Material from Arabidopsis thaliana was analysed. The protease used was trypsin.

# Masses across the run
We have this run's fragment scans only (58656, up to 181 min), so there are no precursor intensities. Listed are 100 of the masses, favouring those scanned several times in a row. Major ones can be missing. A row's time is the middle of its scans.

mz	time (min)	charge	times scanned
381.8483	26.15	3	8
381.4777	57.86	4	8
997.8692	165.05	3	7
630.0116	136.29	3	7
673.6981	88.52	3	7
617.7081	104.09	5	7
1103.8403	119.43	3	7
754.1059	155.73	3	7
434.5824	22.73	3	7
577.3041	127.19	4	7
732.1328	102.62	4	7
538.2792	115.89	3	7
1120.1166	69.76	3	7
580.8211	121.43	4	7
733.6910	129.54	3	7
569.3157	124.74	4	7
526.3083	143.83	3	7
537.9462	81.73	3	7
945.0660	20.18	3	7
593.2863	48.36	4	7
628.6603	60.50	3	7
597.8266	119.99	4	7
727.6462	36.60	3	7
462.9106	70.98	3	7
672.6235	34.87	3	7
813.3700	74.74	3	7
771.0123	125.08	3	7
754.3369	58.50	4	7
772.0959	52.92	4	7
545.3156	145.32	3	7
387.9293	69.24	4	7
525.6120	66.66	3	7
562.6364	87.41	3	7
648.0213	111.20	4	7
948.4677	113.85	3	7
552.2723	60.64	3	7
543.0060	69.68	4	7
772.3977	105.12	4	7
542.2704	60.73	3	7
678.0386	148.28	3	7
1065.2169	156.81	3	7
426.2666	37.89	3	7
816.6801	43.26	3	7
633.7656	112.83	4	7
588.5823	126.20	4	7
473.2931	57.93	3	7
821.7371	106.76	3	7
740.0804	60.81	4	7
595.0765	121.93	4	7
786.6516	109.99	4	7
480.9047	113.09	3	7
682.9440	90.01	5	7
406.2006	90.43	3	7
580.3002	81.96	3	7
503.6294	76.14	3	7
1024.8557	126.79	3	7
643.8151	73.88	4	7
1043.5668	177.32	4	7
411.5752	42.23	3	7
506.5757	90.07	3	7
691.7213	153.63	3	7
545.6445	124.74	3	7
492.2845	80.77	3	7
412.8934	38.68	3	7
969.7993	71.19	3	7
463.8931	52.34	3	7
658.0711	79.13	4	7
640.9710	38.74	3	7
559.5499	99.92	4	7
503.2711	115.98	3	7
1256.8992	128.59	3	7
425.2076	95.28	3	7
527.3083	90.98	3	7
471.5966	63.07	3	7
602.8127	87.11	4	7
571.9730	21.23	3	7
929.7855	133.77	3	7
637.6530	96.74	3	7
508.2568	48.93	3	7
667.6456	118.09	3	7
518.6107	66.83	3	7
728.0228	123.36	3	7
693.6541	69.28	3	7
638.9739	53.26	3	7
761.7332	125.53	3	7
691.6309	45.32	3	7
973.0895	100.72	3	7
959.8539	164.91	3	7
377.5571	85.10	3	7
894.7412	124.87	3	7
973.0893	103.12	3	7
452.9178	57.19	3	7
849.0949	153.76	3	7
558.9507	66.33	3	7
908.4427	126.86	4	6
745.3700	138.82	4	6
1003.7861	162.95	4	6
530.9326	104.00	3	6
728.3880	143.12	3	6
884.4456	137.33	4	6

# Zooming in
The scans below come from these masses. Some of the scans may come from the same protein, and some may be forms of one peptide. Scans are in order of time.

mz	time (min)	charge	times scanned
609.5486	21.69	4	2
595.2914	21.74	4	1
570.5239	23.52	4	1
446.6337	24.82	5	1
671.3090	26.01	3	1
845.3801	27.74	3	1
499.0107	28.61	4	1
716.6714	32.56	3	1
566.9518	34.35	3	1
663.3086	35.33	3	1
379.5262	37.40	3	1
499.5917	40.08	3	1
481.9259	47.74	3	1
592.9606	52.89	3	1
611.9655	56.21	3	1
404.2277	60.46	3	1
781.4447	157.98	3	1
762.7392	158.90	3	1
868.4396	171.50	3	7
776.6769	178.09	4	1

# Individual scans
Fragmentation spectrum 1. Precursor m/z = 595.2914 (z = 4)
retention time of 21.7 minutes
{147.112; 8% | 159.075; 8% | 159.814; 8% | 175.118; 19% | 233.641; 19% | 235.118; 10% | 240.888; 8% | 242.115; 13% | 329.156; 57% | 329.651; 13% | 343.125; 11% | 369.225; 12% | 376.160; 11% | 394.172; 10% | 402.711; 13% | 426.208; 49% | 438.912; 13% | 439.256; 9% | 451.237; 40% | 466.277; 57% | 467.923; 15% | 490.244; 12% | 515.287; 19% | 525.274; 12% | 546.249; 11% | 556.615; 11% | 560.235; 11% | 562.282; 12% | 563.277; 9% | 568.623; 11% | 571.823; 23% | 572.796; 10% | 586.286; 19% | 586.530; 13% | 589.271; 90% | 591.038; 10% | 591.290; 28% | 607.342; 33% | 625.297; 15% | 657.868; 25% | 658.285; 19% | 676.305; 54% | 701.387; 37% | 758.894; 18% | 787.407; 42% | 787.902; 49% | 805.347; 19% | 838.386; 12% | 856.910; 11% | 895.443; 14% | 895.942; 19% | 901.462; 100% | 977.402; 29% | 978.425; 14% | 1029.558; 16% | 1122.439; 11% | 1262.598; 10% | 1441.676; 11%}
Assignment: RGDPYSEGDSTALKPHSNPPPR
Confidence: 99%
Protein: Eukaryotic translation initiation factor 4G (EIF4G, Q76E23)
Identified fragments:
{147.112; 8% ? | 159.075; 8% ? | 159.814; 8% ? | 175.118; 19% y1 | 233.641; 19% y4^2+ | 235.118; 10% int. PH | 240.888; 8% ? | 242.115; 13% ? | 329.156; 57% b3 | 329.651; 13% b6-H2O^2+ | 343.125; 11% ? | 369.225; 12% y3 | 376.160; 11% ? | 394.172; 10% b7-H2O^2+ | 402.711; 13% y7^2+ | 426.208; 49% b4 | 438.912; 13% y12^3+ | 439.256; 9% ? | 451.237; 40% y8^2+ | 466.277; 57% y4 | 467.923; 15% y13^3+ | 490.244; 12% ? | 515.287; 19% y9^2+ | 525.274; 12% y15^3+ | 546.249; 11% ? | 556.615; 11% ? | 560.235; 11% ? | 562.282; 12% ? | 563.277; 9% ? | 568.623; 11% ? | 571.823; 23% y10^2+ | 572.796; 10% ? | 586.286; 19% ? | 586.530; 13% ? | 589.271; 90% b5 | 591.038; 10% precursor-NH3^4+ | 591.290; 28% precursor-NH3^4+ isotope | 607.342; 33% y11^2+ | 625.297; 15% ? | 657.868; 25% y12^2+ | 658.285; 19% b6-H2O | 676.305; 54% b6 | 701.387; 37% y13^2+ | 758.894; 18% y14^2+ | 787.407; 42% y15^2+ | 787.902; 49% y15^2+ isotope | 805.347; 19% b7 | 838.386; 12% ? | 856.910; 11% ? | 895.443; 14% y17^2+ | 895.942; 19% y17^2+ isotope | 901.462; 100% y8 | 977.402; 29% b9 | 978.425; 14% ? | 1029.558; 16% y9 | 1122.439; 11% ? | 1262.598; 10% ? | 1441.676; 11% ?}

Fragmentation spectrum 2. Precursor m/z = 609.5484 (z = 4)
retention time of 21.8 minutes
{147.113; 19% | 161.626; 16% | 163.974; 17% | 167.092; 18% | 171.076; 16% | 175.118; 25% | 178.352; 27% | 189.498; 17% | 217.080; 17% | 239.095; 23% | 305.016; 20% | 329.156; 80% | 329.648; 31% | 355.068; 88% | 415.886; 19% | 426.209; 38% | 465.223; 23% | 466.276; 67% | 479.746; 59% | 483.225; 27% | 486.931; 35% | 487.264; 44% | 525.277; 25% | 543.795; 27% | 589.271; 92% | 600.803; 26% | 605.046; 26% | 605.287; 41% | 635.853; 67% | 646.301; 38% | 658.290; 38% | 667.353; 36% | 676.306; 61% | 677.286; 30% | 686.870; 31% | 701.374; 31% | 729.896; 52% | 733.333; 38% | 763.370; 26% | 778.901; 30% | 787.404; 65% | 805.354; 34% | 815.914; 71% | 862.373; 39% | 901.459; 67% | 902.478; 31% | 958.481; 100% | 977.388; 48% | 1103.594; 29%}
Relative to scan 1, the neutral mass is about 57.03 Da heavier. Recurring here: that scan's b3, b4, b5, b6, b7, b9, y1 and y4. Moved by the same mass, divided by the ion's charge: scan 1's y8 to 958.481, y8^2+ to 479.746, y9^2+ to 543.795, y11^2+ to 635.853, y13^2+ to 729.896.
Assignment: RGDPYSEGDSTALKPH[+57.0215]SNPPPR
Confidence: 75%
Protein: Eukaryotic translation initiation factor 4G (EIF4G, Q76E23), if the peptide is right
Identified fragments:
{147.113; 19% ? | 161.626; 16% ? | 163.974; 17% ? | 167.092; 18% ? | 171.076; 16% ? | 175.118; 25% y1 | 178.352; 27% ? | 189.498; 17% ? | 217.080; 17% int. SE | 239.095; 23% ? | 305.016; 20% ? | 329.156; 80% b3 | 329.648; 31% b6-H2O^2+ | 355.068; 88% ? | 415.886; 19% ? | 426.209; 38% b4 | 465.223; 23% ? | 466.276; 67% y4 | 479.746; 59% y8^2+ | 483.225; 27% ? | 486.931; 35% y13^3+ | 487.264; 44% y13^3+ isotope | 525.277; 25% y14^3+ | 543.795; 27% y9^2+ | 589.271; 92% b5 | 600.803; 26% ? | 605.046; 26% precursor-H2O^4+ | 605.287; 41% precursor-NH3^4+ | 635.853; 67% y11^2+ | 646.301; 38% ? | 658.290; 38% b6-H2O | 667.353; 36% y6 | 676.306; 61% b6 | 677.286; 30% ? | 686.870; 31% ? | 701.374; 31% ? | 729.896; 52% y13^2+ | 733.333; 38% ? | 763.370; 26% ? | 778.901; 30% y14-NH3^2+ | 787.404; 65% y14^2+ | 805.354; 34% b7 | 815.914; 71% y15^2+ | 862.373; 39% b8 | 901.459; 67% ? | 902.478; 31% ? | 958.481; 100% y8 | 977.388; 48% b9 | 1103.594; 29% ?}

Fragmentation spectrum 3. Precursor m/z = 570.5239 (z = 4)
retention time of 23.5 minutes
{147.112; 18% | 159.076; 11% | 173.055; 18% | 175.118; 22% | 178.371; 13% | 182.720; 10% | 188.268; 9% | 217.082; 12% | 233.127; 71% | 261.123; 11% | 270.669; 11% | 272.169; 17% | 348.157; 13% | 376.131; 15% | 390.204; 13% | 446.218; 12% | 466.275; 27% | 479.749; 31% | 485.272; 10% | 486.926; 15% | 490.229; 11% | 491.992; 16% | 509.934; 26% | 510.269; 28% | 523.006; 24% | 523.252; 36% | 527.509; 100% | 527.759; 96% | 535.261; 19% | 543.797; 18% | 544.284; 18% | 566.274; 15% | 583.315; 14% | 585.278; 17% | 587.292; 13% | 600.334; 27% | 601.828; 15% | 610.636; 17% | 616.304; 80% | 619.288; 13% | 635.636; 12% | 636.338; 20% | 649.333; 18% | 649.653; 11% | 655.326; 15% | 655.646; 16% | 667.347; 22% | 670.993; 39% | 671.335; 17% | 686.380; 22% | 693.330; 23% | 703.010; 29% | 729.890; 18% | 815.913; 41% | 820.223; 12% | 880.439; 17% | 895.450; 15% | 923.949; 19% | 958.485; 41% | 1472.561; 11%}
Assignment: GDPYSEGDSTALKPH[+57.0215]SNPPPR
Confidence: 75%
Protein: Eukaryotic translation initiation factor 4G (EIF4G, Q76E23), if the peptide is right
Identified fragments:
{147.112; 18% ? | 159.076; 11% ? | 173.055; 18% b2 | 175.118; 22% y1 | 178.371; 13% ? | 182.720; 10% ? | 188.268; 9% ? | 217.082; 12% ? | 233.127; 71% ? | 261.123; 11% ? | 270.669; 11% ? | 272.169; 17% y2 | 348.157; 13% int. PYS | 376.131; 15% ? | 390.204; 13% ? | 446.218; 12% ? | 466.275; 27% y4 | 479.749; 31% y8^2+ | 485.272; 10% ? | 486.926; 15% y13^3+ | 490.229; 11% ? | 491.992; 16% ? | 509.934; 26% ? | 510.269; 28% ? | 523.006; 24% ? | 523.252; 36% ? | 527.509; 100% y19^4+ | 527.759; 96% y19^4+ isotope | 535.261; 19% ? | 543.797; 18% y9^2+ | 544.284; 18% y15^3+ | 566.274; 15% precursor-NH3^4+ | 583.315; 14% ? | 585.278; 17% ? | 587.292; 13% y16^3+ | 600.334; 27% y10^2+ | 601.828; 15% ? | 610.636; 17% ? | 616.304; 80% y17^3+ | 619.288; 13% ? | 635.636; 12% ? | 636.338; 20% ? | 649.333; 18% y6-H2O | 649.653; 11% ? | 655.326; 15% ? | 655.646; 16% ? | 667.347; 22% y6 | 670.993; 39% ? | 671.335; 17% ? | 686.380; 22% y12^2+ | 693.330; 23% ? | 703.010; 29% y19^3+ | 729.890; 18% y13^2+ | 815.913; 41% y15^2+ | 820.223; 12% ? | 880.439; 17% y16^2+ | 895.450; 15% ? | 923.949; 19% y17^2+ | 958.485; 41% y8 | 1472.561; 11% ?}

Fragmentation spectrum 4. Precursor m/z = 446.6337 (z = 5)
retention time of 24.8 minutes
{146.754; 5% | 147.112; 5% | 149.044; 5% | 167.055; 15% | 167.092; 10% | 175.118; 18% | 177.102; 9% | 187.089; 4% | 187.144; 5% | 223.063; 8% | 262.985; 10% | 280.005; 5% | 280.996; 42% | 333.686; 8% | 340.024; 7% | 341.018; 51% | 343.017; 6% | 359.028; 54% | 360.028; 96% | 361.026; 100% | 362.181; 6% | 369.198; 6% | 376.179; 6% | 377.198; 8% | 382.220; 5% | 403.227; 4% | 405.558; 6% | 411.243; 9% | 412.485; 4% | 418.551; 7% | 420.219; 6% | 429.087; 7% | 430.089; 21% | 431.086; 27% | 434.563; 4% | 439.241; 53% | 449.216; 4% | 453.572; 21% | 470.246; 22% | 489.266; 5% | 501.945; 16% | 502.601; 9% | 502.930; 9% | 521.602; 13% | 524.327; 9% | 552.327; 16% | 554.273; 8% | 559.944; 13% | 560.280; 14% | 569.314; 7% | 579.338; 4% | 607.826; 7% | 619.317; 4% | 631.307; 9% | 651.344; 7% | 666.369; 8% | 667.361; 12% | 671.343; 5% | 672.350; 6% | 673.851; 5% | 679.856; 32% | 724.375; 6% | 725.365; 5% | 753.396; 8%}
Assignment: RPAGGLN[+0.9840]GFGSHRPASPVTHGR
Confidence: 98%
Protein: Eukaryotic translation initiation factor 4G (EIF4G, Q76E23)
Identified fragments:
{146.754; 5% ? | 147.112; 5% ? | 149.044; 5% ? | 167.055; 15% ? | 167.092; 10% ? | 175.118; 18% y1 | 177.102; 9% ? | 187.089; 4% ? | 187.144; 5% ? | 223.063; 8% ? | 262.985; 10% ? | 280.005; 5% ? | 280.996; 42% ? | 333.686; 8% y6^2+ | 340.024; 7% ? | 341.018; 51% ? | 343.017; 6% ? | 359.028; 54% ? | 360.028; 96% ? | 361.026; 100% ? | 362.181; 6% ? | 369.198; 6% y3 | 376.179; 6% ? | 377.198; 8% y7^2+ | 382.220; 5% b4 | 403.227; 4% ? | 405.558; 6% y11^3+ | 411.243; 9% a5 | 412.485; 4% ? | 418.551; 7% ? | 420.219; 6% ? | 429.087; 7% ? | 430.089; 21% ? | 431.086; 27% ? | 434.563; 4% y12^3+ | 439.241; 53% b5 | 449.216; 4% ? | 453.572; 21% y13^3+ | 470.246; 22% y4 | 489.266; 5% ? | 501.945; 16% ? | 502.601; 9% y14^3+ | 502.930; 9% ? | 521.602; 13% y15^3+ | 524.327; 9% a6 | 552.327; 16% b6 | 554.273; 8% b17^3+ | 559.944; 13% y16^3+ | 560.280; 14% y16^3+ isotope | 569.314; 7% y5 | 579.338; 4% ? | 607.826; 7% y11^2+ | 619.317; 4% ? | 631.307; 9% ? | 651.344; 7% y12^2+ | 666.369; 8% y6 | 667.361; 12% b7 | 671.343; 5% y13-NH3^2+ | 672.350; 6% ? | 673.851; 5% ? | 679.856; 32% y13^2+ | 724.375; 6% b8 | 725.365; 5% ? | 753.396; 8% y7}

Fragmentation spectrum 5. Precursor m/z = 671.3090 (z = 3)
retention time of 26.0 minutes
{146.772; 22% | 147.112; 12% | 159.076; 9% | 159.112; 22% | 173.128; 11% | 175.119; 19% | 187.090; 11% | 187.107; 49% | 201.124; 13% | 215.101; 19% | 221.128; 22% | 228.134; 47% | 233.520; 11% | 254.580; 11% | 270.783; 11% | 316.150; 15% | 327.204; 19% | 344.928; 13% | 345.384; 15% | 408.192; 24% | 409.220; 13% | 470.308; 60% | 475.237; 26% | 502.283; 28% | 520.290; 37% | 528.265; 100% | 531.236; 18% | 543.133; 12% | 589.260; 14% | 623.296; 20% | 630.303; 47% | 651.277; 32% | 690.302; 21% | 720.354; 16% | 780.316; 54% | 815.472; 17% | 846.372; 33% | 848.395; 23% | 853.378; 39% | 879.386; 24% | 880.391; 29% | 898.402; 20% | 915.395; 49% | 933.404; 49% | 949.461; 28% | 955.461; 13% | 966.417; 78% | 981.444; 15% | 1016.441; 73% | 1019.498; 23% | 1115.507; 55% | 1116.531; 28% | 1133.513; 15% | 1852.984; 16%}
Assignment: [+43.0058]-RAEMVSESISVEDQTC[+57.0215]K
Confidence: 40%
Protein: Eukaryotic translation initiation factor 4G (EIF4G, Q76E23), if the peptide is right
Identified fragments:
{146.772; 22% ? | 147.112; 12% y1 | 159.076; 9% ? | 159.112; 22% ? | 173.128; 11% ? | 175.119; 19% ? | 187.090; 11% ? | 187.107; 49% ? | 201.124; 13% ? | 215.101; 19% ? | 221.128; 22% ? | 228.134; 47% ? | 233.520; 11% ? | 254.580; 11% ? | 270.783; 11% ? | 316.150; 15% int. VSE | 327.204; 19% ? | 344.928; 13% ? | 345.384; 15% ? | 408.192; 24% y3 | 409.220; 13% ? | 470.308; 60% ? | 475.237; 26% ? | 502.283; 28% ? | 520.290; 37% ? | 528.265; 100% ? | 531.236; 18% b4 | 543.133; 12% ? | 589.260; 14% ? | 623.296; 20% ? | 630.303; 47% b5 | 651.277; 32% y5 | 690.302; 21% ? | 720.354; 16% ? | 780.316; 54% y6 | 815.472; 17% ? | 846.372; 33% b7 | 848.395; 23% ? | 853.378; 39% b15^2+ | 879.386; 24% y7 | 880.391; 29% ? | 898.402; 20% y16-NH3^2+ | 915.395; 49% b8-H2O | 933.404; 49% b8 | 949.461; 28% ? | 955.461; 13% ? | 966.417; 78% y8 | 981.444; 15% ? | 1016.441; 73% ? | 1019.498; 23% ? | 1115.507; 55% b10-H2O | 1116.531; 28% ? | 1133.513; 15% b10 | 1852.984; 16% ?}

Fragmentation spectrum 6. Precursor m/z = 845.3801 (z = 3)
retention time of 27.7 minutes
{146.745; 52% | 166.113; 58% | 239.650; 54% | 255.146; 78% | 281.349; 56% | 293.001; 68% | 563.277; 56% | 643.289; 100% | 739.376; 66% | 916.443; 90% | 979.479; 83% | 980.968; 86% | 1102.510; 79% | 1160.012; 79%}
Assignment: TNDGWQ[+0.9840]NSSSVVNRDEQESQPR
Confidence: 40%
Alternative assignments: TNDGWQNSSSVVN[+0.9840]RDEQESQPR, 5%; TNDGWQN[+0.9840]SSSVVNRDEQESQPR, 5%
The site of the modification is ambiguous.
Protein: Protein MODIFIER OF SNC1 1 (MOS1, Q9SB63), if the peptide is right
Identified fragments (first sequence):
{146.745; 52% ? | 166.113; 58% ? | 239.650; 54% ? | 255.146; 78% y2-NH3 | 281.349; 56% ? | 293.001; 68% ? | 563.277; 56% ? | 643.289; 100% ? | 739.376; 66% ? | 916.443; 90% y16^2+ | 979.479; 83% ? | 980.968; 86% y17^2+ | 1102.510; 79% y19^2+ | 1160.012; 79% y20^2+}

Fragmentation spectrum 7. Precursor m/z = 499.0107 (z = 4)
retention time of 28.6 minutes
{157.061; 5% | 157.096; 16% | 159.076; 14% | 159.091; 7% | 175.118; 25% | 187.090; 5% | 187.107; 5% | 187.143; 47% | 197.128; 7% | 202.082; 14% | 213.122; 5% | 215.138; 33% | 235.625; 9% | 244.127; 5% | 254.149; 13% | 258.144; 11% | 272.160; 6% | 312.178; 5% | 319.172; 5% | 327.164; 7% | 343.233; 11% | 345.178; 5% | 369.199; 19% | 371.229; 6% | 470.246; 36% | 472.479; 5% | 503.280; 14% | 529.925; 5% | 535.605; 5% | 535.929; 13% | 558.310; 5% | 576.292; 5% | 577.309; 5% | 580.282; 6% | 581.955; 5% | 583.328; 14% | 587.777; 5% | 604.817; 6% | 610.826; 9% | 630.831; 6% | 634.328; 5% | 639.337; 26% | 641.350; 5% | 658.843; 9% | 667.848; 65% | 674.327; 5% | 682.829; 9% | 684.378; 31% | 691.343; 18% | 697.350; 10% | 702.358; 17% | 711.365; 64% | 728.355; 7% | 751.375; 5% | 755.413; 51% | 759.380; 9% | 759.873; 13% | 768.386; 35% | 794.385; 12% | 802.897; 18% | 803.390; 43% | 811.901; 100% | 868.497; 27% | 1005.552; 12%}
Assignment: ITGVSNSGGSQHLATLTGHR
Confidence: 99%
Protein: Protein transport protein SEC13 homolog A (SEC13A, Q9SRI1)
Identified fragments:
{157.061; 5% ? | 157.096; 16% int. GV | 159.076; 14% int. TG | 159.091; 7% ? | 175.118; 25% y1 | 187.090; 5% ? | 187.107; 5% int. VS | 187.143; 47% a2 | 197.128; 7% b2-H2O | 202.082; 14% int. SN | 213.122; 5% ? | 215.138; 33% b2 | 235.625; 9% y4^2+ | 244.127; 5% int. GVS | 254.149; 13% b3-H2O | 258.144; 11% int. TGV | 272.160; 6% b3 | 312.178; 5% y2 | 319.172; 5% ? | 327.164; 7% ? | 343.233; 11% a4 | 345.178; 5% int. TGVS | 369.199; 19% y3 | 371.229; 6% b4 | 470.246; 36% y4 | 472.479; 5% ? | 503.280; 14% y9^2+ | 529.925; 5% ? | 535.605; 5% ? | 535.929; 13% ? | 558.310; 5% y10-H2O^2+ | 576.292; 5% ? | 577.309; 5% ? | 580.282; 6% ? | 581.955; 5% ? | 583.328; 14% y5 | 587.777; 5% ? | 604.817; 6% ? | 610.826; 9% y11^2+ | 630.831; 6% y12-NH3^2+ | 634.328; 5% ? | 639.337; 26% y12^2+ | 641.350; 5% ? | 658.843; 9% y13-H2O^2+ | 667.848; 65% y13^2+ | 674.327; 5% ? | 682.829; 9% ? | 684.378; 31% y6 | 691.343; 18% ? | 697.350; 10% ? | 702.358; 17% y14-H2O^2+ | 711.365; 64% y14^2+ | 728.355; 7% ? | 751.375; 5% ? | 755.413; 51% y7 | 759.380; 9% y15-H2O^2+ | 759.873; 13% y15-NH3^2+ | 768.386; 35% y15^2+ | 794.385; 12% ? | 802.897; 18% y16-H2O^2+ | 803.390; 43% y16-NH3^2+ | 811.901; 100% y16^2+ | 868.497; 27% y8 | 1005.552; 12% y9}

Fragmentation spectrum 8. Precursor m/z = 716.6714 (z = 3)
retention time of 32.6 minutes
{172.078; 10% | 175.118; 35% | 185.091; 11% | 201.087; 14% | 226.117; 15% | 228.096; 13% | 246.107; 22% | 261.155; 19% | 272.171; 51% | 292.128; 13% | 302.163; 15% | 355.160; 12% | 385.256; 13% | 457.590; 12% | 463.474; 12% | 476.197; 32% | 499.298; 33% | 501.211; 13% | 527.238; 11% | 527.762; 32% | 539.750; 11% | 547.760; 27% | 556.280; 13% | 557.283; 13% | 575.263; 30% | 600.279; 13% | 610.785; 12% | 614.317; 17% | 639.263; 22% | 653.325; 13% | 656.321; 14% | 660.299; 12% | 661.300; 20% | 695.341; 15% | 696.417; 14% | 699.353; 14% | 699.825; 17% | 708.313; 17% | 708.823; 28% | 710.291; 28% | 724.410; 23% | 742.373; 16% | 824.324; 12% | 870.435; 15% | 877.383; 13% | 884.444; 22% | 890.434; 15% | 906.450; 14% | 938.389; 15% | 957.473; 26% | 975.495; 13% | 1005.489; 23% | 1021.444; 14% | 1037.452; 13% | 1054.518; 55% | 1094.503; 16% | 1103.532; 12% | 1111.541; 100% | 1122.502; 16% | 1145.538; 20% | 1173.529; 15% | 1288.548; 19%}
Assignment: [+57.0215]-TSTEYANNVGPSQQDNLPR
Confidence: 65%
Protein: Protein MODIFIER OF SNC1 1 (MOS1, Q9SB63), if the peptide is right
Identified fragments:
{172.078; 10% ? | 175.118; 35% y1 | 185.091; 11% int. PS | 201.087; 14% ? | 226.117; 15% ? | 228.096; 13% b2-H2O | 246.107; 22% b2 | 261.155; 19% ? | 272.171; 51% y2 | 292.128; 13% ? | 302.163; 15% ? | 355.160; 12% ? | 385.256; 13% y3 | 457.590; 12% ? | 463.474; 12% ? | 476.197; 32% b4 | 499.298; 33% y4 | 501.211; 13% ? | 527.238; 11% ? | 527.762; 32% y9^2+ | 539.750; 11% ? | 547.760; 27% y10-NH3^2+ | 556.280; 13% y10^2+ | 557.283; 13% ? | 575.263; 30% ? | 600.279; 13% ? | 610.785; 12% ? | 614.317; 17% y5 | 639.263; 22% b5 | 653.325; 13% ? | 656.321; 14% ? | 660.299; 12% ? | 661.300; 20% ? | 695.341; 15% ? | 696.417; 14% ? | 699.353; 14% ? | 699.825; 17% ? | 708.313; 17% ? | 708.823; 28% ? | 710.291; 28% b6 | 724.410; 23% ? | 742.373; 16% y6 | 824.324; 12% ? | 870.435; 15% y7 | 877.383; 13% ? | 884.444; 22% ? | 890.434; 15% ? | 906.450; 14% ? | 938.389; 15% b8 | 957.473; 26% y8 | 975.495; 13% ? | 1005.489; 23% ? | 1021.444; 14% ? | 1037.452; 13% b9 | 1054.518; 55% y9 | 1094.503; 16% y10-NH3 | 1103.532; 12% ? | 1111.541; 100% y10 | 1122.502; 16% ? | 1145.538; 20% ? | 1173.529; 15% b11-H2O | 1288.548; 19% ?}

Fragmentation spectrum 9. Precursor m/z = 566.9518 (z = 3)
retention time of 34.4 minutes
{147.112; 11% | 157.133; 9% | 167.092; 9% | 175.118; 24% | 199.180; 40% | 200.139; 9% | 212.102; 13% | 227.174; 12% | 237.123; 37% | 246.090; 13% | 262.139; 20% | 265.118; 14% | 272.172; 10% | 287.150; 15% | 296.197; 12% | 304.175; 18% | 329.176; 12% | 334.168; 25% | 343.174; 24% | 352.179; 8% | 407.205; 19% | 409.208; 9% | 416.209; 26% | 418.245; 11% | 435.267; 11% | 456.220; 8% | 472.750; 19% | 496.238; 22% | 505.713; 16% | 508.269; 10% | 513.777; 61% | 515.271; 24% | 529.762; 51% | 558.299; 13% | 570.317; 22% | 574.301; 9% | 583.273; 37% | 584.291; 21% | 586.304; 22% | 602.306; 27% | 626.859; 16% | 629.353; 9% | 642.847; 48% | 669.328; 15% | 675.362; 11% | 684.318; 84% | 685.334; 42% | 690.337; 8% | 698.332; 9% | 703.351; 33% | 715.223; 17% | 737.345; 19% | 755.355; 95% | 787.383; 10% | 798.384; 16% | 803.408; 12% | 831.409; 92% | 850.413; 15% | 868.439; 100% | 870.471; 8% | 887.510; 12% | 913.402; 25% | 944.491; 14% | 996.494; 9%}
Assignment: FRPNSTQLATSSFDK
Confidence: 99%
Protein: Transcriptional corepressor LEUNIG_HOMOLOG (LUH, O48847)
Identified fragments:
{147.112; 11% y1 | 157.133; 9% ? | 167.092; 9% ? | 175.118; 24% ? | 199.180; 40% ? | 200.139; 9% ? | 212.102; 13% int. PN | 227.174; 12% ? | 237.123; 37% ? | 246.090; 13% ? | 262.139; 20% y2 | 265.118; 14% ? | 272.172; 10% ? | 287.150; 15% b2-NH3 | 296.197; 12% ? | 304.175; 18% b2 | 329.176; 12% ? | 334.168; 25% ? | 343.174; 24% b6-H2O^2+ | 352.179; 8% b6^2+ | 407.205; 19% b7-H2O^2+ | 409.208; 9% y3 | 416.209; 26% b7^2+ | 418.245; 11% ? | 435.267; 11% ? | 456.220; 8% ? | 472.750; 19% b8^2+ | 496.238; 22% y4 | 505.713; 16% ? | 508.269; 10% b9^2+ | 513.777; 61% ? | 515.271; 24% b4 | 529.762; 51% ? | 558.299; 13% ? | 570.317; 22% ? | 574.301; 9% ? | 583.273; 37% y5 | 584.291; 21% b5-H2O | 586.304; 22% ? | 602.306; 27% b5 | 626.859; 16% ? | 629.353; 9% ? | 642.847; 48% ? | 669.328; 15% ? | 675.362; 11% ? | 684.318; 84% y6 | 685.334; 42% b6-H2O | 690.337; 8% ? | 698.332; 9% ? | 703.351; 33% b6 | 715.223; 17% ? | 737.345; 19% y7-H2O | 755.355; 95% y7 | 787.383; 10% ? | 798.384; 16% ? | 803.408; 12% ? | 831.409; 92% b7 | 850.413; 15% ? | 868.439; 100% y8 | 870.471; 8% ? | 887.510; 12% ? | 913.402; 25% ? | 944.491; 14% b8 | 996.494; 9% y9}

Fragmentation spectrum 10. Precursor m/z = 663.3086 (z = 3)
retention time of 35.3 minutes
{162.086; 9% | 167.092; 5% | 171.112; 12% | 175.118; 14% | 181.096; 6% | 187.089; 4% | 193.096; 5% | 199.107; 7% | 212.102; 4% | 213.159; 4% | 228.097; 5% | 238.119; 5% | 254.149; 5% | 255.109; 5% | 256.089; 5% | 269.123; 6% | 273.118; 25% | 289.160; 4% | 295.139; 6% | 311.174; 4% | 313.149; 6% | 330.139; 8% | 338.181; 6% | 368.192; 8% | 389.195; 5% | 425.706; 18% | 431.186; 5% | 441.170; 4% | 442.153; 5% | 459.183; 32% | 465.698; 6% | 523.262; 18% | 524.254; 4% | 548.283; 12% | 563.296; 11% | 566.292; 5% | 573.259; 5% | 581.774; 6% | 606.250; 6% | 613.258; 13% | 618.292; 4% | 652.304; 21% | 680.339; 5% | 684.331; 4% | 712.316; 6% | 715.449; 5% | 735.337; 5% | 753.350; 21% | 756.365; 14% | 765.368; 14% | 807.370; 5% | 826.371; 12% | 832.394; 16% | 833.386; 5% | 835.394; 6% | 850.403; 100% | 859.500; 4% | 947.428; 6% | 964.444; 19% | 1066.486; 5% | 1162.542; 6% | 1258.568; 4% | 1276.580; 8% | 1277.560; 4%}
Assignment: [+57.0215]-SQGEPGVGGPTNPTESFNR
Confidence: 70%
Protein: a variant or close relative of Eukaryotic translation initiation factor 4G (EIF4G, Q76E23), if the peptide is right
Identified fragments:
{162.086; 9% ? | 167.092; 5% ? | 171.112; 12% int. PT-CO | 175.118; 14% y1 | 181.096; 6% int. PT-H2O | 187.089; 4% ? | 193.096; 5% ? | 199.107; 7% int. PT | 212.102; 4% int. NP | 213.159; 4% ? | 228.097; 5% ? | 238.119; 5% ? | 254.149; 5% int. PGV | 255.109; 5% b2-H2O | 256.089; 5% b2-NH3 | 269.123; 6% ? | 273.118; 25% b2 | 289.160; 4% y2 | 295.139; 6% int. PTN-H2O | 311.174; 4% ? | 313.149; 6% int. PTN | 330.139; 8% b3 | 338.181; 6% ? | 368.192; 8% int. PGVGG | 389.195; 5% ? | 425.706; 18% y7^2+ | 431.186; 5% a4 | 441.170; 4% b4-H2O | 442.153; 5% b4-NH3 | 459.183; 32% b4 | 465.698; 6% ? | 523.262; 18% y4 | 524.254; 4% ? | 548.283; 12% ? | 563.296; 11% ? | 566.292; 5% ? | 573.259; 5% y10-NH3^2+ | 581.774; 6% y10^2+ | 606.250; 6% ? | 613.258; 13% b6 | 618.292; 4% ? | 652.304; 21% y5 | 680.339; 5% ? | 684.331; 4% a7 | 712.316; 6% b7 | 715.449; 5% ? | 735.337; 5% y6-H2O | 753.350; 21% y6 | 756.365; 14% y15-H2O^2+ | 765.368; 14% y15^2+ | 807.370; 5% ? | 826.371; 12% b9 | 832.394; 16% y7-H2O | 833.386; 5% y7-NH3 | 835.394; 6% ? | 850.403; 100% y7 | 859.500; 4% ? | 947.428; 6% y8-NH3 | 964.444; 19% y8 | 1066.486; 5% ? | 1162.542; 6% y10 | 1258.568; 4% y12-H2O | 1276.580; 8% y12 | 1277.560; 4% ?}

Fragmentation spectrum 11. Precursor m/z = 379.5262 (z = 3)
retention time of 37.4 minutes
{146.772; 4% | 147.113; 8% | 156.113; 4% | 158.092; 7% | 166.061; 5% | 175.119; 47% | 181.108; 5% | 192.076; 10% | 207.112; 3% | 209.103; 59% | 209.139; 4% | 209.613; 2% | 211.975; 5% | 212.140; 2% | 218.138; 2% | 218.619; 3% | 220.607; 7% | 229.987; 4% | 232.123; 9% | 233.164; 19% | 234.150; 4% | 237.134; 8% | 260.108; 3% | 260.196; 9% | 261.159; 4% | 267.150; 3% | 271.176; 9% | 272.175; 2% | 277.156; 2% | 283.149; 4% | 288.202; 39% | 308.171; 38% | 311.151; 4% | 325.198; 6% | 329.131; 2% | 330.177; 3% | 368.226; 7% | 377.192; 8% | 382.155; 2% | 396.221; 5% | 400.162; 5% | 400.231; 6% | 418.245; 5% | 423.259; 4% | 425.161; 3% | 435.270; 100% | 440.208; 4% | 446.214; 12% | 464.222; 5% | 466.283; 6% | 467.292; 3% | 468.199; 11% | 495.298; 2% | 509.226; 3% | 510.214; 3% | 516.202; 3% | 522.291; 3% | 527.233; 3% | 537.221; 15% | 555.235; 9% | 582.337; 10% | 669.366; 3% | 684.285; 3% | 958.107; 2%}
Assignment: AHVC[+57.0215]SFFIR
Confidence: 99%
Protein: Zinc finger CCCH domain-containing protein 4 (At1g07360, Q9LNV5)
Identified fragments:
{146.772; 4% ? | 147.113; 8% ? | 156.113; 4% ? | 158.092; 7% y1-NH3 | 166.061; 5% ? | 175.119; 47% y1 | 181.108; 5% a2 | 192.076; 10% ? | 207.112; 3% ? | 209.103; 59% b2 | 209.139; 4% int. HV-CO | 209.613; 2% ? | 211.975; 5% ? | 212.140; 2% ? | 218.138; 2% y3^2+ | 218.619; 3% ? | 220.607; 7% ? | 229.987; 4% ? | 232.123; 9% ? | 233.164; 19% int. FI-CO | 234.150; 4% ? | 237.134; 8% int. HV | 260.108; 3% int. VC[+57.0215] | 260.196; 9% ? | 261.159; 4% int. FI | 267.150; 3% ? | 271.176; 9% y2-NH3 | 272.175; 2% ? | 277.156; 2% ? | 283.149; 4% ? | 288.202; 39% y2 | 308.171; 38% b3 | 311.151; 4% ? | 325.198; 6% ? | 329.131; 2% ? | 330.177; 3% ? | 368.226; 7% ? | 377.192; 8% ? | 382.155; 2% ? | 396.221; 5% ? | 400.162; 5% ? | 400.231; 6% ? | 418.245; 5% y3-NH3 | 423.259; 4% ? | 425.161; 3% ? | 435.270; 100% y3 | 440.208; 4% a4 | 446.214; 12% ? | 464.222; 5% ? | 466.283; 6% ? | 467.292; 3% ? | 468.199; 11% b4 | 495.298; 2% ? | 509.226; 3% ? | 510.214; 3% ? | 516.202; 3% ? | 522.291; 3% ? | 527.233; 3% ? | 537.221; 15% b5-H2O | 555.235; 9% b5 | 582.337; 10% y4 | 669.366; 3% y5 | 684.285; 3% b6-H2O | 958.107; 2% ?}

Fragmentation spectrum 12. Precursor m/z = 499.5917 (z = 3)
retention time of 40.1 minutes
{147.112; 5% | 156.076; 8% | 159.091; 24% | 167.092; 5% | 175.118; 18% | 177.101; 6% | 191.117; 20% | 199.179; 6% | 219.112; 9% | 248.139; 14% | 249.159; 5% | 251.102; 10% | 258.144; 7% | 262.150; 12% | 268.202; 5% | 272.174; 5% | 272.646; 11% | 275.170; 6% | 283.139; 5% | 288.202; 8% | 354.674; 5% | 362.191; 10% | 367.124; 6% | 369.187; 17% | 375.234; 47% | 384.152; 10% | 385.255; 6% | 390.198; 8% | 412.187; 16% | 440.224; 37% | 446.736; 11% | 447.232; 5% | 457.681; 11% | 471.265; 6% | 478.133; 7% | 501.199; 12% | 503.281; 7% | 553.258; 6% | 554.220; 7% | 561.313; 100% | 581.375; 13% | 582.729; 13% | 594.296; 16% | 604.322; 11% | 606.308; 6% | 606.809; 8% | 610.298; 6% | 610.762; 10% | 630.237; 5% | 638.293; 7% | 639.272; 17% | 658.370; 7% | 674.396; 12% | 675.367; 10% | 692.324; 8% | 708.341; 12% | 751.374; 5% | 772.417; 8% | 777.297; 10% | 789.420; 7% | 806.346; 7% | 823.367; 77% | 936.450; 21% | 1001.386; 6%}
Assignment: RPDAPGNDLWLSR
Confidence: 99%
Protein: Uncharacterized protein F15G16.80 (F15G16.80, Q9M369)
Identified fragments:
{147.112; 5% ? | 156.076; 8% ? | 159.091; 24% imm W | 167.092; 5% ? | 175.118; 18% y1 | 177.101; 6% ? | 191.117; 20% ? | 199.179; 6% ? | 219.112; 9% ? | 248.139; 14% ? | 249.159; 5% ? | 251.102; 10% ? | 258.144; 7% ? | 262.150; 12% y2 | 268.202; 5% ? | 272.174; 5% ? | 272.646; 11% y4-NH3^2+ | 275.170; 6% ? | 283.139; 5% ? | 288.202; 8% ? | 354.674; 5% b7^2+ | 362.191; 10% ? | 367.124; 6% ? | 369.187; 17% b3 | 375.234; 47% y3 | 384.152; 10% int. PGND | 385.255; 6% ? | 390.198; 8% ? | 412.187; 16% b8^2+ | 440.224; 37% b4 | 446.736; 11% ? | 447.232; 5% ? | 457.681; 11% ? | 471.265; 6% ? | 478.133; 7% ? | 501.199; 12% ? | 503.281; 7% ? | 553.258; 6% b10-NH3^2+ | 554.220; 7% ? | 561.313; 100% y4 | 581.375; 13% ? | 582.729; 13% ? | 594.296; 16% b6 | 604.322; 11% ? | 606.308; 6% ? | 606.809; 8% ? | 610.298; 6% ? | 610.762; 10% ? | 630.237; 5% ? | 638.293; 7% ? | 639.272; 17% ? | 658.370; 7% ? | 674.396; 12% y5 | 675.367; 10% ? | 692.324; 8% ? | 708.341; 12% b7 | 751.374; 5% ? | 772.417; 8% ? | 777.297; 10% ? | 789.420; 7% y6 | 806.346; 7% b8-NH3 | 823.367; 77% b8 | 936.450; 21% b9 | 1001.386; 6% ?}

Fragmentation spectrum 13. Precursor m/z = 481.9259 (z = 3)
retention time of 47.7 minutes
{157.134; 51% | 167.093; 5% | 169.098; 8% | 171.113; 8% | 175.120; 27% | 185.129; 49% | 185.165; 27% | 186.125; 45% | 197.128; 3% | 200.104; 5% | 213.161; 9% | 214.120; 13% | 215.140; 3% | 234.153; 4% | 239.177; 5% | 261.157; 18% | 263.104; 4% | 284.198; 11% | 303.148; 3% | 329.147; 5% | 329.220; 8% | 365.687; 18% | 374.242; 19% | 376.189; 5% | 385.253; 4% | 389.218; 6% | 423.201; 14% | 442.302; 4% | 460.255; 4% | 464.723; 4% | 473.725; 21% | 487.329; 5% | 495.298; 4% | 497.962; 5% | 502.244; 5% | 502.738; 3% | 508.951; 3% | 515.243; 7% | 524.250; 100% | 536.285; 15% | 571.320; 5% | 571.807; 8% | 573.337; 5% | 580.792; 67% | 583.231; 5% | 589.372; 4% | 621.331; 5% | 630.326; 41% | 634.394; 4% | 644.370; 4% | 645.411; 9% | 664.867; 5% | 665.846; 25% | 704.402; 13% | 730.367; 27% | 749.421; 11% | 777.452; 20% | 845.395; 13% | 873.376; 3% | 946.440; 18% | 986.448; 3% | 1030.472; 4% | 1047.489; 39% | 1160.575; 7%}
Assignment: LAVITTDH[+57.0215]FVDR
Confidence: 90%
Protein: Eukaryotic translation initiation factor 3 subunit I (TIF3I1, Q38884)
Identified fragments:
{157.134; 51% a2 | 167.093; 5% ? | 169.098; 8% ? | 171.113; 8% int. AV | 175.120; 27% y1 | 185.129; 49% b2 | 185.165; 27% int. VI-CO | 186.125; 45% ? | 197.128; 3% int. IT-H2O | 200.104; 5% ? | 213.161; 9% int. VI | 214.120; 13% ? | 215.140; 3% int. IT | 234.153; 4% ? | 239.177; 5% ? | 261.157; 18% ? | 263.104; 4% ? | 284.198; 11% b3 | 303.148; 3% ? | 329.147; 5% ? | 329.220; 8% ? | 365.687; 18% y5^2+ | 374.242; 19% ? | 376.189; 5% ? | 385.253; 4% ? | 389.218; 6% y3 | 423.201; 14% y6^2+ | 442.302; 4% ? | 460.255; 4% ? | 464.723; 4% y7-H2O^2+ | 473.725; 21% y7^2+ | 487.329; 5% ? | 495.298; 4% ? | 497.962; 5% ? | 502.244; 5% ? | 502.738; 3% ? | 508.951; 3% ? | 515.243; 7% y8-H2O^2+ | 524.250; 100% y8^2+ | 536.285; 15% y4 | 571.320; 5% ? | 571.807; 8% ? | 573.337; 5% ? | 580.792; 67% y9^2+ | 583.231; 5% ? | 589.372; 4% ? | 621.331; 5% ? | 630.326; 41% y10^2+ | 634.394; 4% ? | 644.370; 4% ? | 645.411; 9% ? | 664.867; 5% ? | 665.846; 25% y11^2+ | 704.402; 13% ? | 730.367; 27% y5 | 749.421; 11% ? | 777.452; 20% ? | 845.395; 13% y6 | 873.376; 3% ? | 946.440; 18% y7 | 986.448; 3% ? | 1030.472; 4% y8-NH3 | 1047.489; 39% y8 | 1160.575; 7% y9}

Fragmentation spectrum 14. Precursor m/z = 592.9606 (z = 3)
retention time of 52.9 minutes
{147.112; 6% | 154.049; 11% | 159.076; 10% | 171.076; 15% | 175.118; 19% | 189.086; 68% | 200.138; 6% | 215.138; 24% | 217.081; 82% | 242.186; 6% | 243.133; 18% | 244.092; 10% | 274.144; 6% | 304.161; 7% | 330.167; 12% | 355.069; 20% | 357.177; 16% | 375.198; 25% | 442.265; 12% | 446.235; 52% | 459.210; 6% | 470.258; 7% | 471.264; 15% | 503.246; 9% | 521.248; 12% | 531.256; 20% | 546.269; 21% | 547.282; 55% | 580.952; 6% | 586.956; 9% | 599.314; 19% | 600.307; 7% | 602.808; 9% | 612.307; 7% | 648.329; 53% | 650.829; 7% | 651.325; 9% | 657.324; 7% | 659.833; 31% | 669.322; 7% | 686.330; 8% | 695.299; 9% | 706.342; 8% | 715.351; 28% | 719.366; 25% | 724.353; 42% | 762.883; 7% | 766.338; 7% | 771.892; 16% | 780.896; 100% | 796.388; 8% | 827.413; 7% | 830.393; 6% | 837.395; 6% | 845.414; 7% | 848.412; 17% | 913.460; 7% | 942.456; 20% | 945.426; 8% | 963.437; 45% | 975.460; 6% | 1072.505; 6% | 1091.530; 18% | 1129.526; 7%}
Assignment: SELENLKDEATTAAER
Confidence: 99%
Protein: Coiled-coil domain-containing protein SCD2 (SCD2, Q8RWD5)
Identified fragments:
{147.112; 6% ? | 154.049; 11% ? | 159.076; 10% ? | 171.076; 15% ? | 175.118; 19% y1 | 189.086; 68% a2 | 200.138; 6% ? | 215.138; 24% int. EL-CO | 217.081; 82% b2 | 242.186; 6% int. LK | 243.133; 18% int. EL | 244.092; 10% int. EN | 274.144; 6% y5^2+ | 304.161; 7% y2 | 330.167; 12% b3 | 355.069; 20% ? | 357.177; 16% int. LEN | 375.198; 25% y3 | 442.265; 12% ? | 446.235; 52% y4 | 459.210; 6% b4 | 470.258; 7% int. LENL | 471.264; 15% ? | 503.246; 9% ? | 521.248; 12% ? | 531.256; 20% ? | 546.269; 21% y10^2+ | 547.282; 55% y5 | 580.952; 6% ? | 586.956; 9% precursor-H2O^3+ | 599.314; 19% ? | 600.307; 7% ? | 602.808; 9% y11^2+ | 612.307; 7% ? | 648.329; 53% y6 | 650.829; 7% y12-H2O^2+ | 651.325; 9% y12-NH3^2+ | 657.324; 7% ? | 659.833; 31% y12^2+ | 669.322; 7% ? | 686.330; 8% b6 | 695.299; 9% ? | 706.342; 8% ? | 715.351; 28% y13-H2O^2+ | 719.366; 25% y7 | 724.353; 42% y13^2+ | 762.883; 7% ? | 766.338; 7% ? | 771.892; 16% y14-H2O^2+ | 780.896; 100% y14^2+ | 796.388; 8% ? | 827.413; 7% ? | 830.393; 6% y8-H2O | 837.395; 6% ? | 845.414; 7% y15^2+ | 848.412; 17% y8 | 913.460; 7% ? | 942.456; 20% ? | 945.426; 8% y9-H2O | 963.437; 45% y9 | 975.460; 6% ? | 1072.505; 6% ? | 1091.530; 18% y10 | 1129.526; 7% b10}

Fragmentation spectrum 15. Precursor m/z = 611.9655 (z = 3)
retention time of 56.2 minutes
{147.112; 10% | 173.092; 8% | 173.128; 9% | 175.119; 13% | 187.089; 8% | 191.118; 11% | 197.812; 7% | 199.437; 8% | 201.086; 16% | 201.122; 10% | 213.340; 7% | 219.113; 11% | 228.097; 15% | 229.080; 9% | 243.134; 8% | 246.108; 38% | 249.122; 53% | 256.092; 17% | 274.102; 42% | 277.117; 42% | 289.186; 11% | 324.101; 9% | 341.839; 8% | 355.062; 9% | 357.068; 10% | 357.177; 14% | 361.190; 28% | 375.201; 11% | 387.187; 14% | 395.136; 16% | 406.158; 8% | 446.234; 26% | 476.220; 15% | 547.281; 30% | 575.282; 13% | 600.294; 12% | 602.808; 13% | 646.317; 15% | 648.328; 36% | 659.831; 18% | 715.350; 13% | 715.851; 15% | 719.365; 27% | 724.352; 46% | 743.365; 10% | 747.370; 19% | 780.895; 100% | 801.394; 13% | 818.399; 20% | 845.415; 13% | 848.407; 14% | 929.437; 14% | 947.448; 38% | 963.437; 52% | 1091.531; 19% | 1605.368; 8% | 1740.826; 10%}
Against scan 14, the neutral mass is about 57.01 Da heavier. Recurring here: that scan's y8, y9, y10, y11^2+, y12^2+, y13^2+, y14^2+ and y15^2+. Shifted by that mass: scan 14's b2 to 274.102, b3 to 387.187.
Assignment: [+57.0215]-SELENLKDEATTAAER
Confidence: 80%
Alternative assignments: SE[+57.0215]LENLKDEATTAAER, 5%
The site of the modification is ambiguous.
Protein: Coiled-coil domain-containing protein SCD2 (SCD2, Q8RWD5)
Identified fragments (first sequence):
{147.112; 10% ? | 173.092; 8% int. AT | 173.128; 9% ? | 175.119; 13% y1 | 187.089; 8% ? | 191.118; 11% ? | 197.812; 7% ? | 199.437; 8% ? | 201.086; 16% int. EA | 201.122; 10% ? | 213.340; 7% ? | 219.113; 11% ? | 228.097; 15% ? | 229.080; 9% ? | 243.134; 8% int. EL | 246.108; 38% a2 | 249.122; 53% ? | 256.092; 17% b2-H2O | 274.102; 42% b2 | 277.117; 42% ? | 289.186; 11% ? | 324.101; 9% ? | 341.839; 8% ? | 355.062; 9% ? | 357.068; 10% ? | 357.177; 14% int. LEN | 361.190; 28% ? | 375.201; 11% y3 | 387.187; 14% b3 | 395.136; 16% ? | 406.158; 8% ? | 446.234; 26% y4 | 476.220; 15% ? | 547.281; 30% y5 | 575.282; 13% ? | 600.294; 12% ? | 602.808; 13% y11^2+ | 646.317; 15% ? | 648.328; 36% y6 | 659.831; 18% y12^2+ | 715.350; 13% y13-H2O^2+ | 715.851; 15% y13-H2O^2+ isotope | 719.365; 27% y7 | 724.352; 46% y13^2+ | 743.365; 10% ? | 747.370; 19% ? | 780.895; 100% y14^2+ | 801.394; 13% ? | 818.399; 20% ? | 845.415; 13% y15^2+ | 848.407; 14% y8 | 929.437; 14% ? | 947.448; 38% ? | 963.437; 52% y9 | 1091.531; 19% y10 | 1605.368; 8% ? | 1740.826; 10% ?}

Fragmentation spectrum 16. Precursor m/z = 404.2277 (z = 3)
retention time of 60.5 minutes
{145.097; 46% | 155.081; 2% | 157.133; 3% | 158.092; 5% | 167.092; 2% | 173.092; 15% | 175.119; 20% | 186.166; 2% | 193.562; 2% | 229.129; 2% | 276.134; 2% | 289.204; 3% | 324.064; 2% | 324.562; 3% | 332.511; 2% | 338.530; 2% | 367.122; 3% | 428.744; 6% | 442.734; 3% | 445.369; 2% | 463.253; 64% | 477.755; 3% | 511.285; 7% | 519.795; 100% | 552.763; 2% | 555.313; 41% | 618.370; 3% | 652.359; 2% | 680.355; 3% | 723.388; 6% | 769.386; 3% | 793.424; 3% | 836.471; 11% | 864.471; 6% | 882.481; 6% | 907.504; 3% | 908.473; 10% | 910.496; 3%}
Assignment: TAVPEGSLIGIPG
Confidence: 55%
Protein: Transcriptional corepressor LEUNIG (LUG, Q9FUY2), if the peptide is right
Identified fragments:
{145.097; 46% a2 | 155.081; 2% b2-H2O | 157.133; 3% ? | 158.092; 5% ? | 167.092; 2% ? | 173.092; 15% b2 | 175.119; 20% ? | 186.166; 2% ? | 193.562; 2% ? | 229.129; 2% ? | 276.134; 2% ? | 289.204; 3% ? | 324.064; 2% ? | 324.562; 3% ? | 332.511; 2% ? | 338.530; 2% ? | 367.122; 3% ? | 428.744; 6% ? | 442.734; 3% ? | 445.369; 2% ? | 463.253; 64% ? | 477.755; 3% ? | 511.285; 7% ? | 519.795; 100% ? | 552.763; 2% ? | 555.313; 41% ? | 618.370; 3% ? | 652.359; 2% ? | 680.355; 3% ? | 723.388; 6% ? | 769.386; 3% ? | 793.424; 3% ? | 836.471; 11% ? | 864.471; 6% ? | 882.481; 6% ? | 907.504; 3% b10-H2O | 908.473; 10% ? | 910.496; 3% ?}

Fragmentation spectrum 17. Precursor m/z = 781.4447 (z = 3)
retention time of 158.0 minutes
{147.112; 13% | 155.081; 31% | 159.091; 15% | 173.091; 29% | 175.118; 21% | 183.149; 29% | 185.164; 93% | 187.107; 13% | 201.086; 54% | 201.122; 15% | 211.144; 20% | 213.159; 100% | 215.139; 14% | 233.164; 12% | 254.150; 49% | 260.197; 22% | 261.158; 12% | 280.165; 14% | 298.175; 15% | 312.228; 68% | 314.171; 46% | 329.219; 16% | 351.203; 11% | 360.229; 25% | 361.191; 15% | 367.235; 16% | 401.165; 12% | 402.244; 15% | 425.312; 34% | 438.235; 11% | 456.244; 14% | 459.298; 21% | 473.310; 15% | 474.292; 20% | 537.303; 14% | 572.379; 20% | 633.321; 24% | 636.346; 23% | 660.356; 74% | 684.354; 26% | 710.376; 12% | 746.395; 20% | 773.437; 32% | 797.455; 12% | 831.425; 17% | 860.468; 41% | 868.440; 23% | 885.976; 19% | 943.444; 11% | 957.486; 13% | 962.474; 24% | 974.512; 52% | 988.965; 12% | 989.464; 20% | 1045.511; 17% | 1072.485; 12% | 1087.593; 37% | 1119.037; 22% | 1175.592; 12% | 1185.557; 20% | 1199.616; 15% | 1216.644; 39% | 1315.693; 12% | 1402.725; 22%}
Assignment: VIVLFPLSASVELNSLGEDVLK
Confidence: 99%
Protein: F7F22.4 (Q9SHN6)
Identified fragments:
{147.112; 13% y1 | 155.081; 31% ? | 159.091; 15% ? | 173.091; 29% ? | 175.118; 21% ? | 183.149; 29% int. PL-CO | 185.164; 93% a2 | 187.107; 13% int. SV | 201.086; 54% ? | 201.122; 15% int. LS | 211.144; 20% int. PL | 213.159; 100% b2 | 215.139; 14% ? | 233.164; 12% int. LF-CO | 254.150; 49% ? | 260.197; 22% y2 | 261.158; 12% int. LF | 280.165; 14% int. PLS-H2O | 298.175; 15% int. PLS | 312.228; 68% b3 | 314.171; 46% ? | 329.219; 16% ? | 351.203; 11% ? | 360.229; 25% int. VLF | 361.191; 15% ? | 367.235; 16% ? | 401.165; 12% int. GEDV | 402.244; 15% ? | 425.312; 34% b4 | 438.235; 11% ? | 456.244; 14% int. VELN | 459.298; 21% ? | 473.310; 15% int. IVLF | 474.292; 20% y4 | 537.303; 14% ? | 572.379; 20% b5 | 633.321; 24% ? | 636.346; 23% ? | 660.356; 74% y6 | 684.354; 26% ? | 710.376; 12% ? | 746.395; 20% ? | 773.437; 32% y7 | 797.455; 12% ? | 831.425; 17% ? | 860.468; 41% y8 | 868.440; 23% ? | 885.976; 19% y17^2+ | 943.444; 11% ? | 957.486; 13% y9-NH3 | 962.474; 24% ? | 974.512; 52% y9 | 988.965; 12% ? | 989.464; 20% ? | 1045.511; 17% ? | 1072.485; 12% ? | 1087.593; 37% y10 | 1119.037; 22% ? | 1175.592; 12% ? | 1185.557; 20% ? | 1199.616; 15% y11-NH3 | 1216.644; 39% y11 | 1315.693; 12% y12 | 1402.725; 22% y13}

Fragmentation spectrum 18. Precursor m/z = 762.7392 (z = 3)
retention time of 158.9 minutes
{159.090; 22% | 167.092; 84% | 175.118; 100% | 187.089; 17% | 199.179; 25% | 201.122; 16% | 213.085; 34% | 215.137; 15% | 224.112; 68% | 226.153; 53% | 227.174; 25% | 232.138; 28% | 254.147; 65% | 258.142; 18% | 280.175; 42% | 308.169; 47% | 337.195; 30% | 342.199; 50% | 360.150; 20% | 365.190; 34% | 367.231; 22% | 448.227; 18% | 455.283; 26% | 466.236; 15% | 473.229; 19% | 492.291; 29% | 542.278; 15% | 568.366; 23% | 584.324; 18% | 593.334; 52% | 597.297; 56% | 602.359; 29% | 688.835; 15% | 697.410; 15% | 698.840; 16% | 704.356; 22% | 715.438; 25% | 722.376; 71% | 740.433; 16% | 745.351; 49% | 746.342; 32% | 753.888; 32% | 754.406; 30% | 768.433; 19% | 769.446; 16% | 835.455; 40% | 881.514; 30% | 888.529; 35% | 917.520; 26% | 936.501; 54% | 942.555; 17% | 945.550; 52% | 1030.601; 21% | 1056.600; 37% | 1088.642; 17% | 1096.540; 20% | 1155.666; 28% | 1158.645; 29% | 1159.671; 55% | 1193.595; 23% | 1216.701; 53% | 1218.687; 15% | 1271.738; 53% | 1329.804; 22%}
Assignment: LLLDLLEAPDPC[+57.0215]TLETFLGR
Confidence: 98%
Protein: Sucrose synthase 1 (SUS1, P49040)
Identified fragments:
{159.090; 22% ? | 167.092; 84% ? | 175.118; 100% y1 | 187.089; 17% ? | 199.179; 25% a2 | 201.122; 16% ? | 213.085; 34% ? | 215.137; 15% ? | 224.112; 68% ? | 226.153; 53% ? | 227.174; 25% b2 | 232.138; 28% y2 | 254.147; 65% ? | 258.142; 18% ? | 280.175; 42% ? | 308.169; 47% ? | 337.195; 30% ? | 342.199; 50% int. LLD | 360.150; 20% ? | 365.190; 34% ? | 367.231; 22% ? | 448.227; 18% ? | 455.283; 26% b4 | 466.236; 15% ? | 473.229; 19% ? | 492.291; 29% y4 | 542.278; 15% ? | 568.366; 23% b5 | 584.324; 18% ? | 593.334; 52% y5 | 597.297; 56% y10^2+ | 602.359; 29% ? | 688.835; 15% ? | 697.410; 15% ? | 698.840; 16% ? | 704.356; 22% ? | 715.438; 25% ? | 722.376; 71% y6 | 740.433; 16% ? | 745.351; 49% ? | 746.342; 32% ? | 753.888; 32% ? | 754.406; 30% ? | 768.433; 19% ? | 769.446; 16% ? | 835.455; 40% y7 | 881.514; 30% ? | 888.529; 35% ? | 917.520; 26% ? | 936.501; 54% y8 | 942.555; 17% ? | 945.550; 52% ? | 1030.601; 21% ? | 1056.600; 37% ? | 1088.642; 17% ? | 1096.540; 20% y9 | 1155.666; 28% ? | 1158.645; 29% ? | 1159.671; 55% ? | 1193.595; 23% y10 | 1216.701; 53% ? | 1218.687; 15% ? | 1271.738; 53% ? | 1329.804; 22% ?}

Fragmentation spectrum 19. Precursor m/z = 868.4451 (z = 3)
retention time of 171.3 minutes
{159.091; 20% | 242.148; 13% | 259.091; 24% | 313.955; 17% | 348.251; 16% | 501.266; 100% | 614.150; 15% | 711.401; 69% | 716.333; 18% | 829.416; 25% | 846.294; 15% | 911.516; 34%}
Assignment: GTFLNLNLQASVSQELSQISGPDGK
Confidence: 60%
Protein: DNA polymerase zeta catalytic subunit (REV3, Q766Z3), if the peptide is right
Identified fragments:
{159.091; 20% ? | 242.148; 13% ? | 259.091; 24% ? | 313.955; 17% ? | 348.251; 16% ? | 501.266; 100% y10^2+ | 614.150; 15% ? | 711.401; 69% ? | 716.333; 18% ? | 829.416; 25% ? | 846.294; 15% ? | 911.516; 34% ?}

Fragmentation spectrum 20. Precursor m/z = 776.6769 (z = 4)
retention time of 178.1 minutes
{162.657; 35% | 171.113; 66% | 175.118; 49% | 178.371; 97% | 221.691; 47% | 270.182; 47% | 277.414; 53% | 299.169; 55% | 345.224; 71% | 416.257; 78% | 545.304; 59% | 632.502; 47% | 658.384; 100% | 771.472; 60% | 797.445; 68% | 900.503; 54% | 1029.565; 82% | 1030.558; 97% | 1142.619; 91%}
Assignment: AVVLDEGLEPDLIADIQGLLEELIEAGLR
Confidence: 90%
Protein: Nuclear pore complex protein NUP205 (NUP205, F4KBW6)
Identified fragments:
{162.657; 35% ? | 171.113; 66% b2 | 175.118; 49% y1 | 178.371; 97% ? | 221.691; 47% ? | 270.182; 47% b3 | 277.414; 53% ? | 299.169; 55% int. IQG | 345.224; 71% y3 | 416.257; 78% y4 | 545.304; 59% y5 | 632.502; 47% ? | 658.384; 100% y6 | 771.472; 60% y7 | 797.445; 68% b8 | 900.503; 54% y8 | 1029.565; 82% y9 | 1030.558; 97% ? | 1142.619; 91% y10}

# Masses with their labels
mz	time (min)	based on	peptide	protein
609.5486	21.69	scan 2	RGDPYSEGDSTALKPH[+57.0215]SNPPPR (uncertain)	EIF4G, if the peptide is right
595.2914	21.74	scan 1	RGDPYSEGDSTALKPHSNPPPR	EIF4G
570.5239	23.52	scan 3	GDPYSEGDSTALKPH[+57.0215]SNPPPR (uncertain)	EIF4G, if the peptide is right
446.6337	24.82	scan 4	RPAGGLN[+0.9840]GFGSHRPASPVTHGR	EIF4G
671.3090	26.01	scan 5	[+43.0058]-RAEMVSESISVEDQTC[+57.0215]K (only a guess)	EIF4G, if the peptide is right
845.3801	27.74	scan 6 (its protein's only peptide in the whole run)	TNDGWQ[+0.9840]NSSSVVNRDEQESQPR (only a guess)	MOS1, if the peptide is right (rests on one peptide)
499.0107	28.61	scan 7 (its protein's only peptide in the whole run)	ITGVSNSGGSQHLATLTGHR	SEC13A (rests on one peptide)
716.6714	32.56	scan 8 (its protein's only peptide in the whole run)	[+57.0215]-TSTEYANNVGPSQQDNLPR (uncertain)	MOS1, if the peptide is right (rests on one peptide)
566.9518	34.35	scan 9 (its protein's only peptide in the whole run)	FRPNSTQLATSSFDK	LUH (rests on one peptide)
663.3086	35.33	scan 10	[+57.0215]-SQGEPGVGGPTNPTESFNR (uncertain)	a variant or close relative of EIF4G, if the peptide is right
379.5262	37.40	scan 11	AHVC[+57.0215]SFFIR	At1g07360
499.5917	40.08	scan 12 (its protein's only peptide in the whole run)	RPDAPGNDLWLSR	F15G16.80 (rests on one peptide)
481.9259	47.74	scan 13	LAVITTDH[+57.0215]FVDR	TIF3I1
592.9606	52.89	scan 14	SELENLKDEATTAAER	SCD2
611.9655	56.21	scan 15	[+57.0215]-SELENLKDEATTAAER (site uncertain)	SCD2
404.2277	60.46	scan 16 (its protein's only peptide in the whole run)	TAVPEGSLIGIPG (uncertain)	LUG, if the peptide is right (rests on one peptide)
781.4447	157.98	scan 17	VIVLFPLSASVELNSLGEDVLK	F7F22.4 (Q9SHN6)
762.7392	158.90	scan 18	LLLDLLEAPDPC[+57.0215]TLETFLGR	SUS1
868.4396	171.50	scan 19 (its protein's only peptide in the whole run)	GTFLNLNLQASVSQELSQISGPDGK (uncertain)	REV3, if the peptide is right (rests on one peptide)
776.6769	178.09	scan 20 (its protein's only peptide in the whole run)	AVVLDEGLEPDLIADIQGLLEELIEAGLR	NUP205 (rests on one peptide)

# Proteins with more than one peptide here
- Scans 1 and 4: 2 peptides of Eukaryotic translation initiation factor 4G (EIF4G, Q76E23). These scans cover residues 392-413 and 1464-1485 of its 1727 residues. Scans 2, 3, 5 and 10 may belong here too.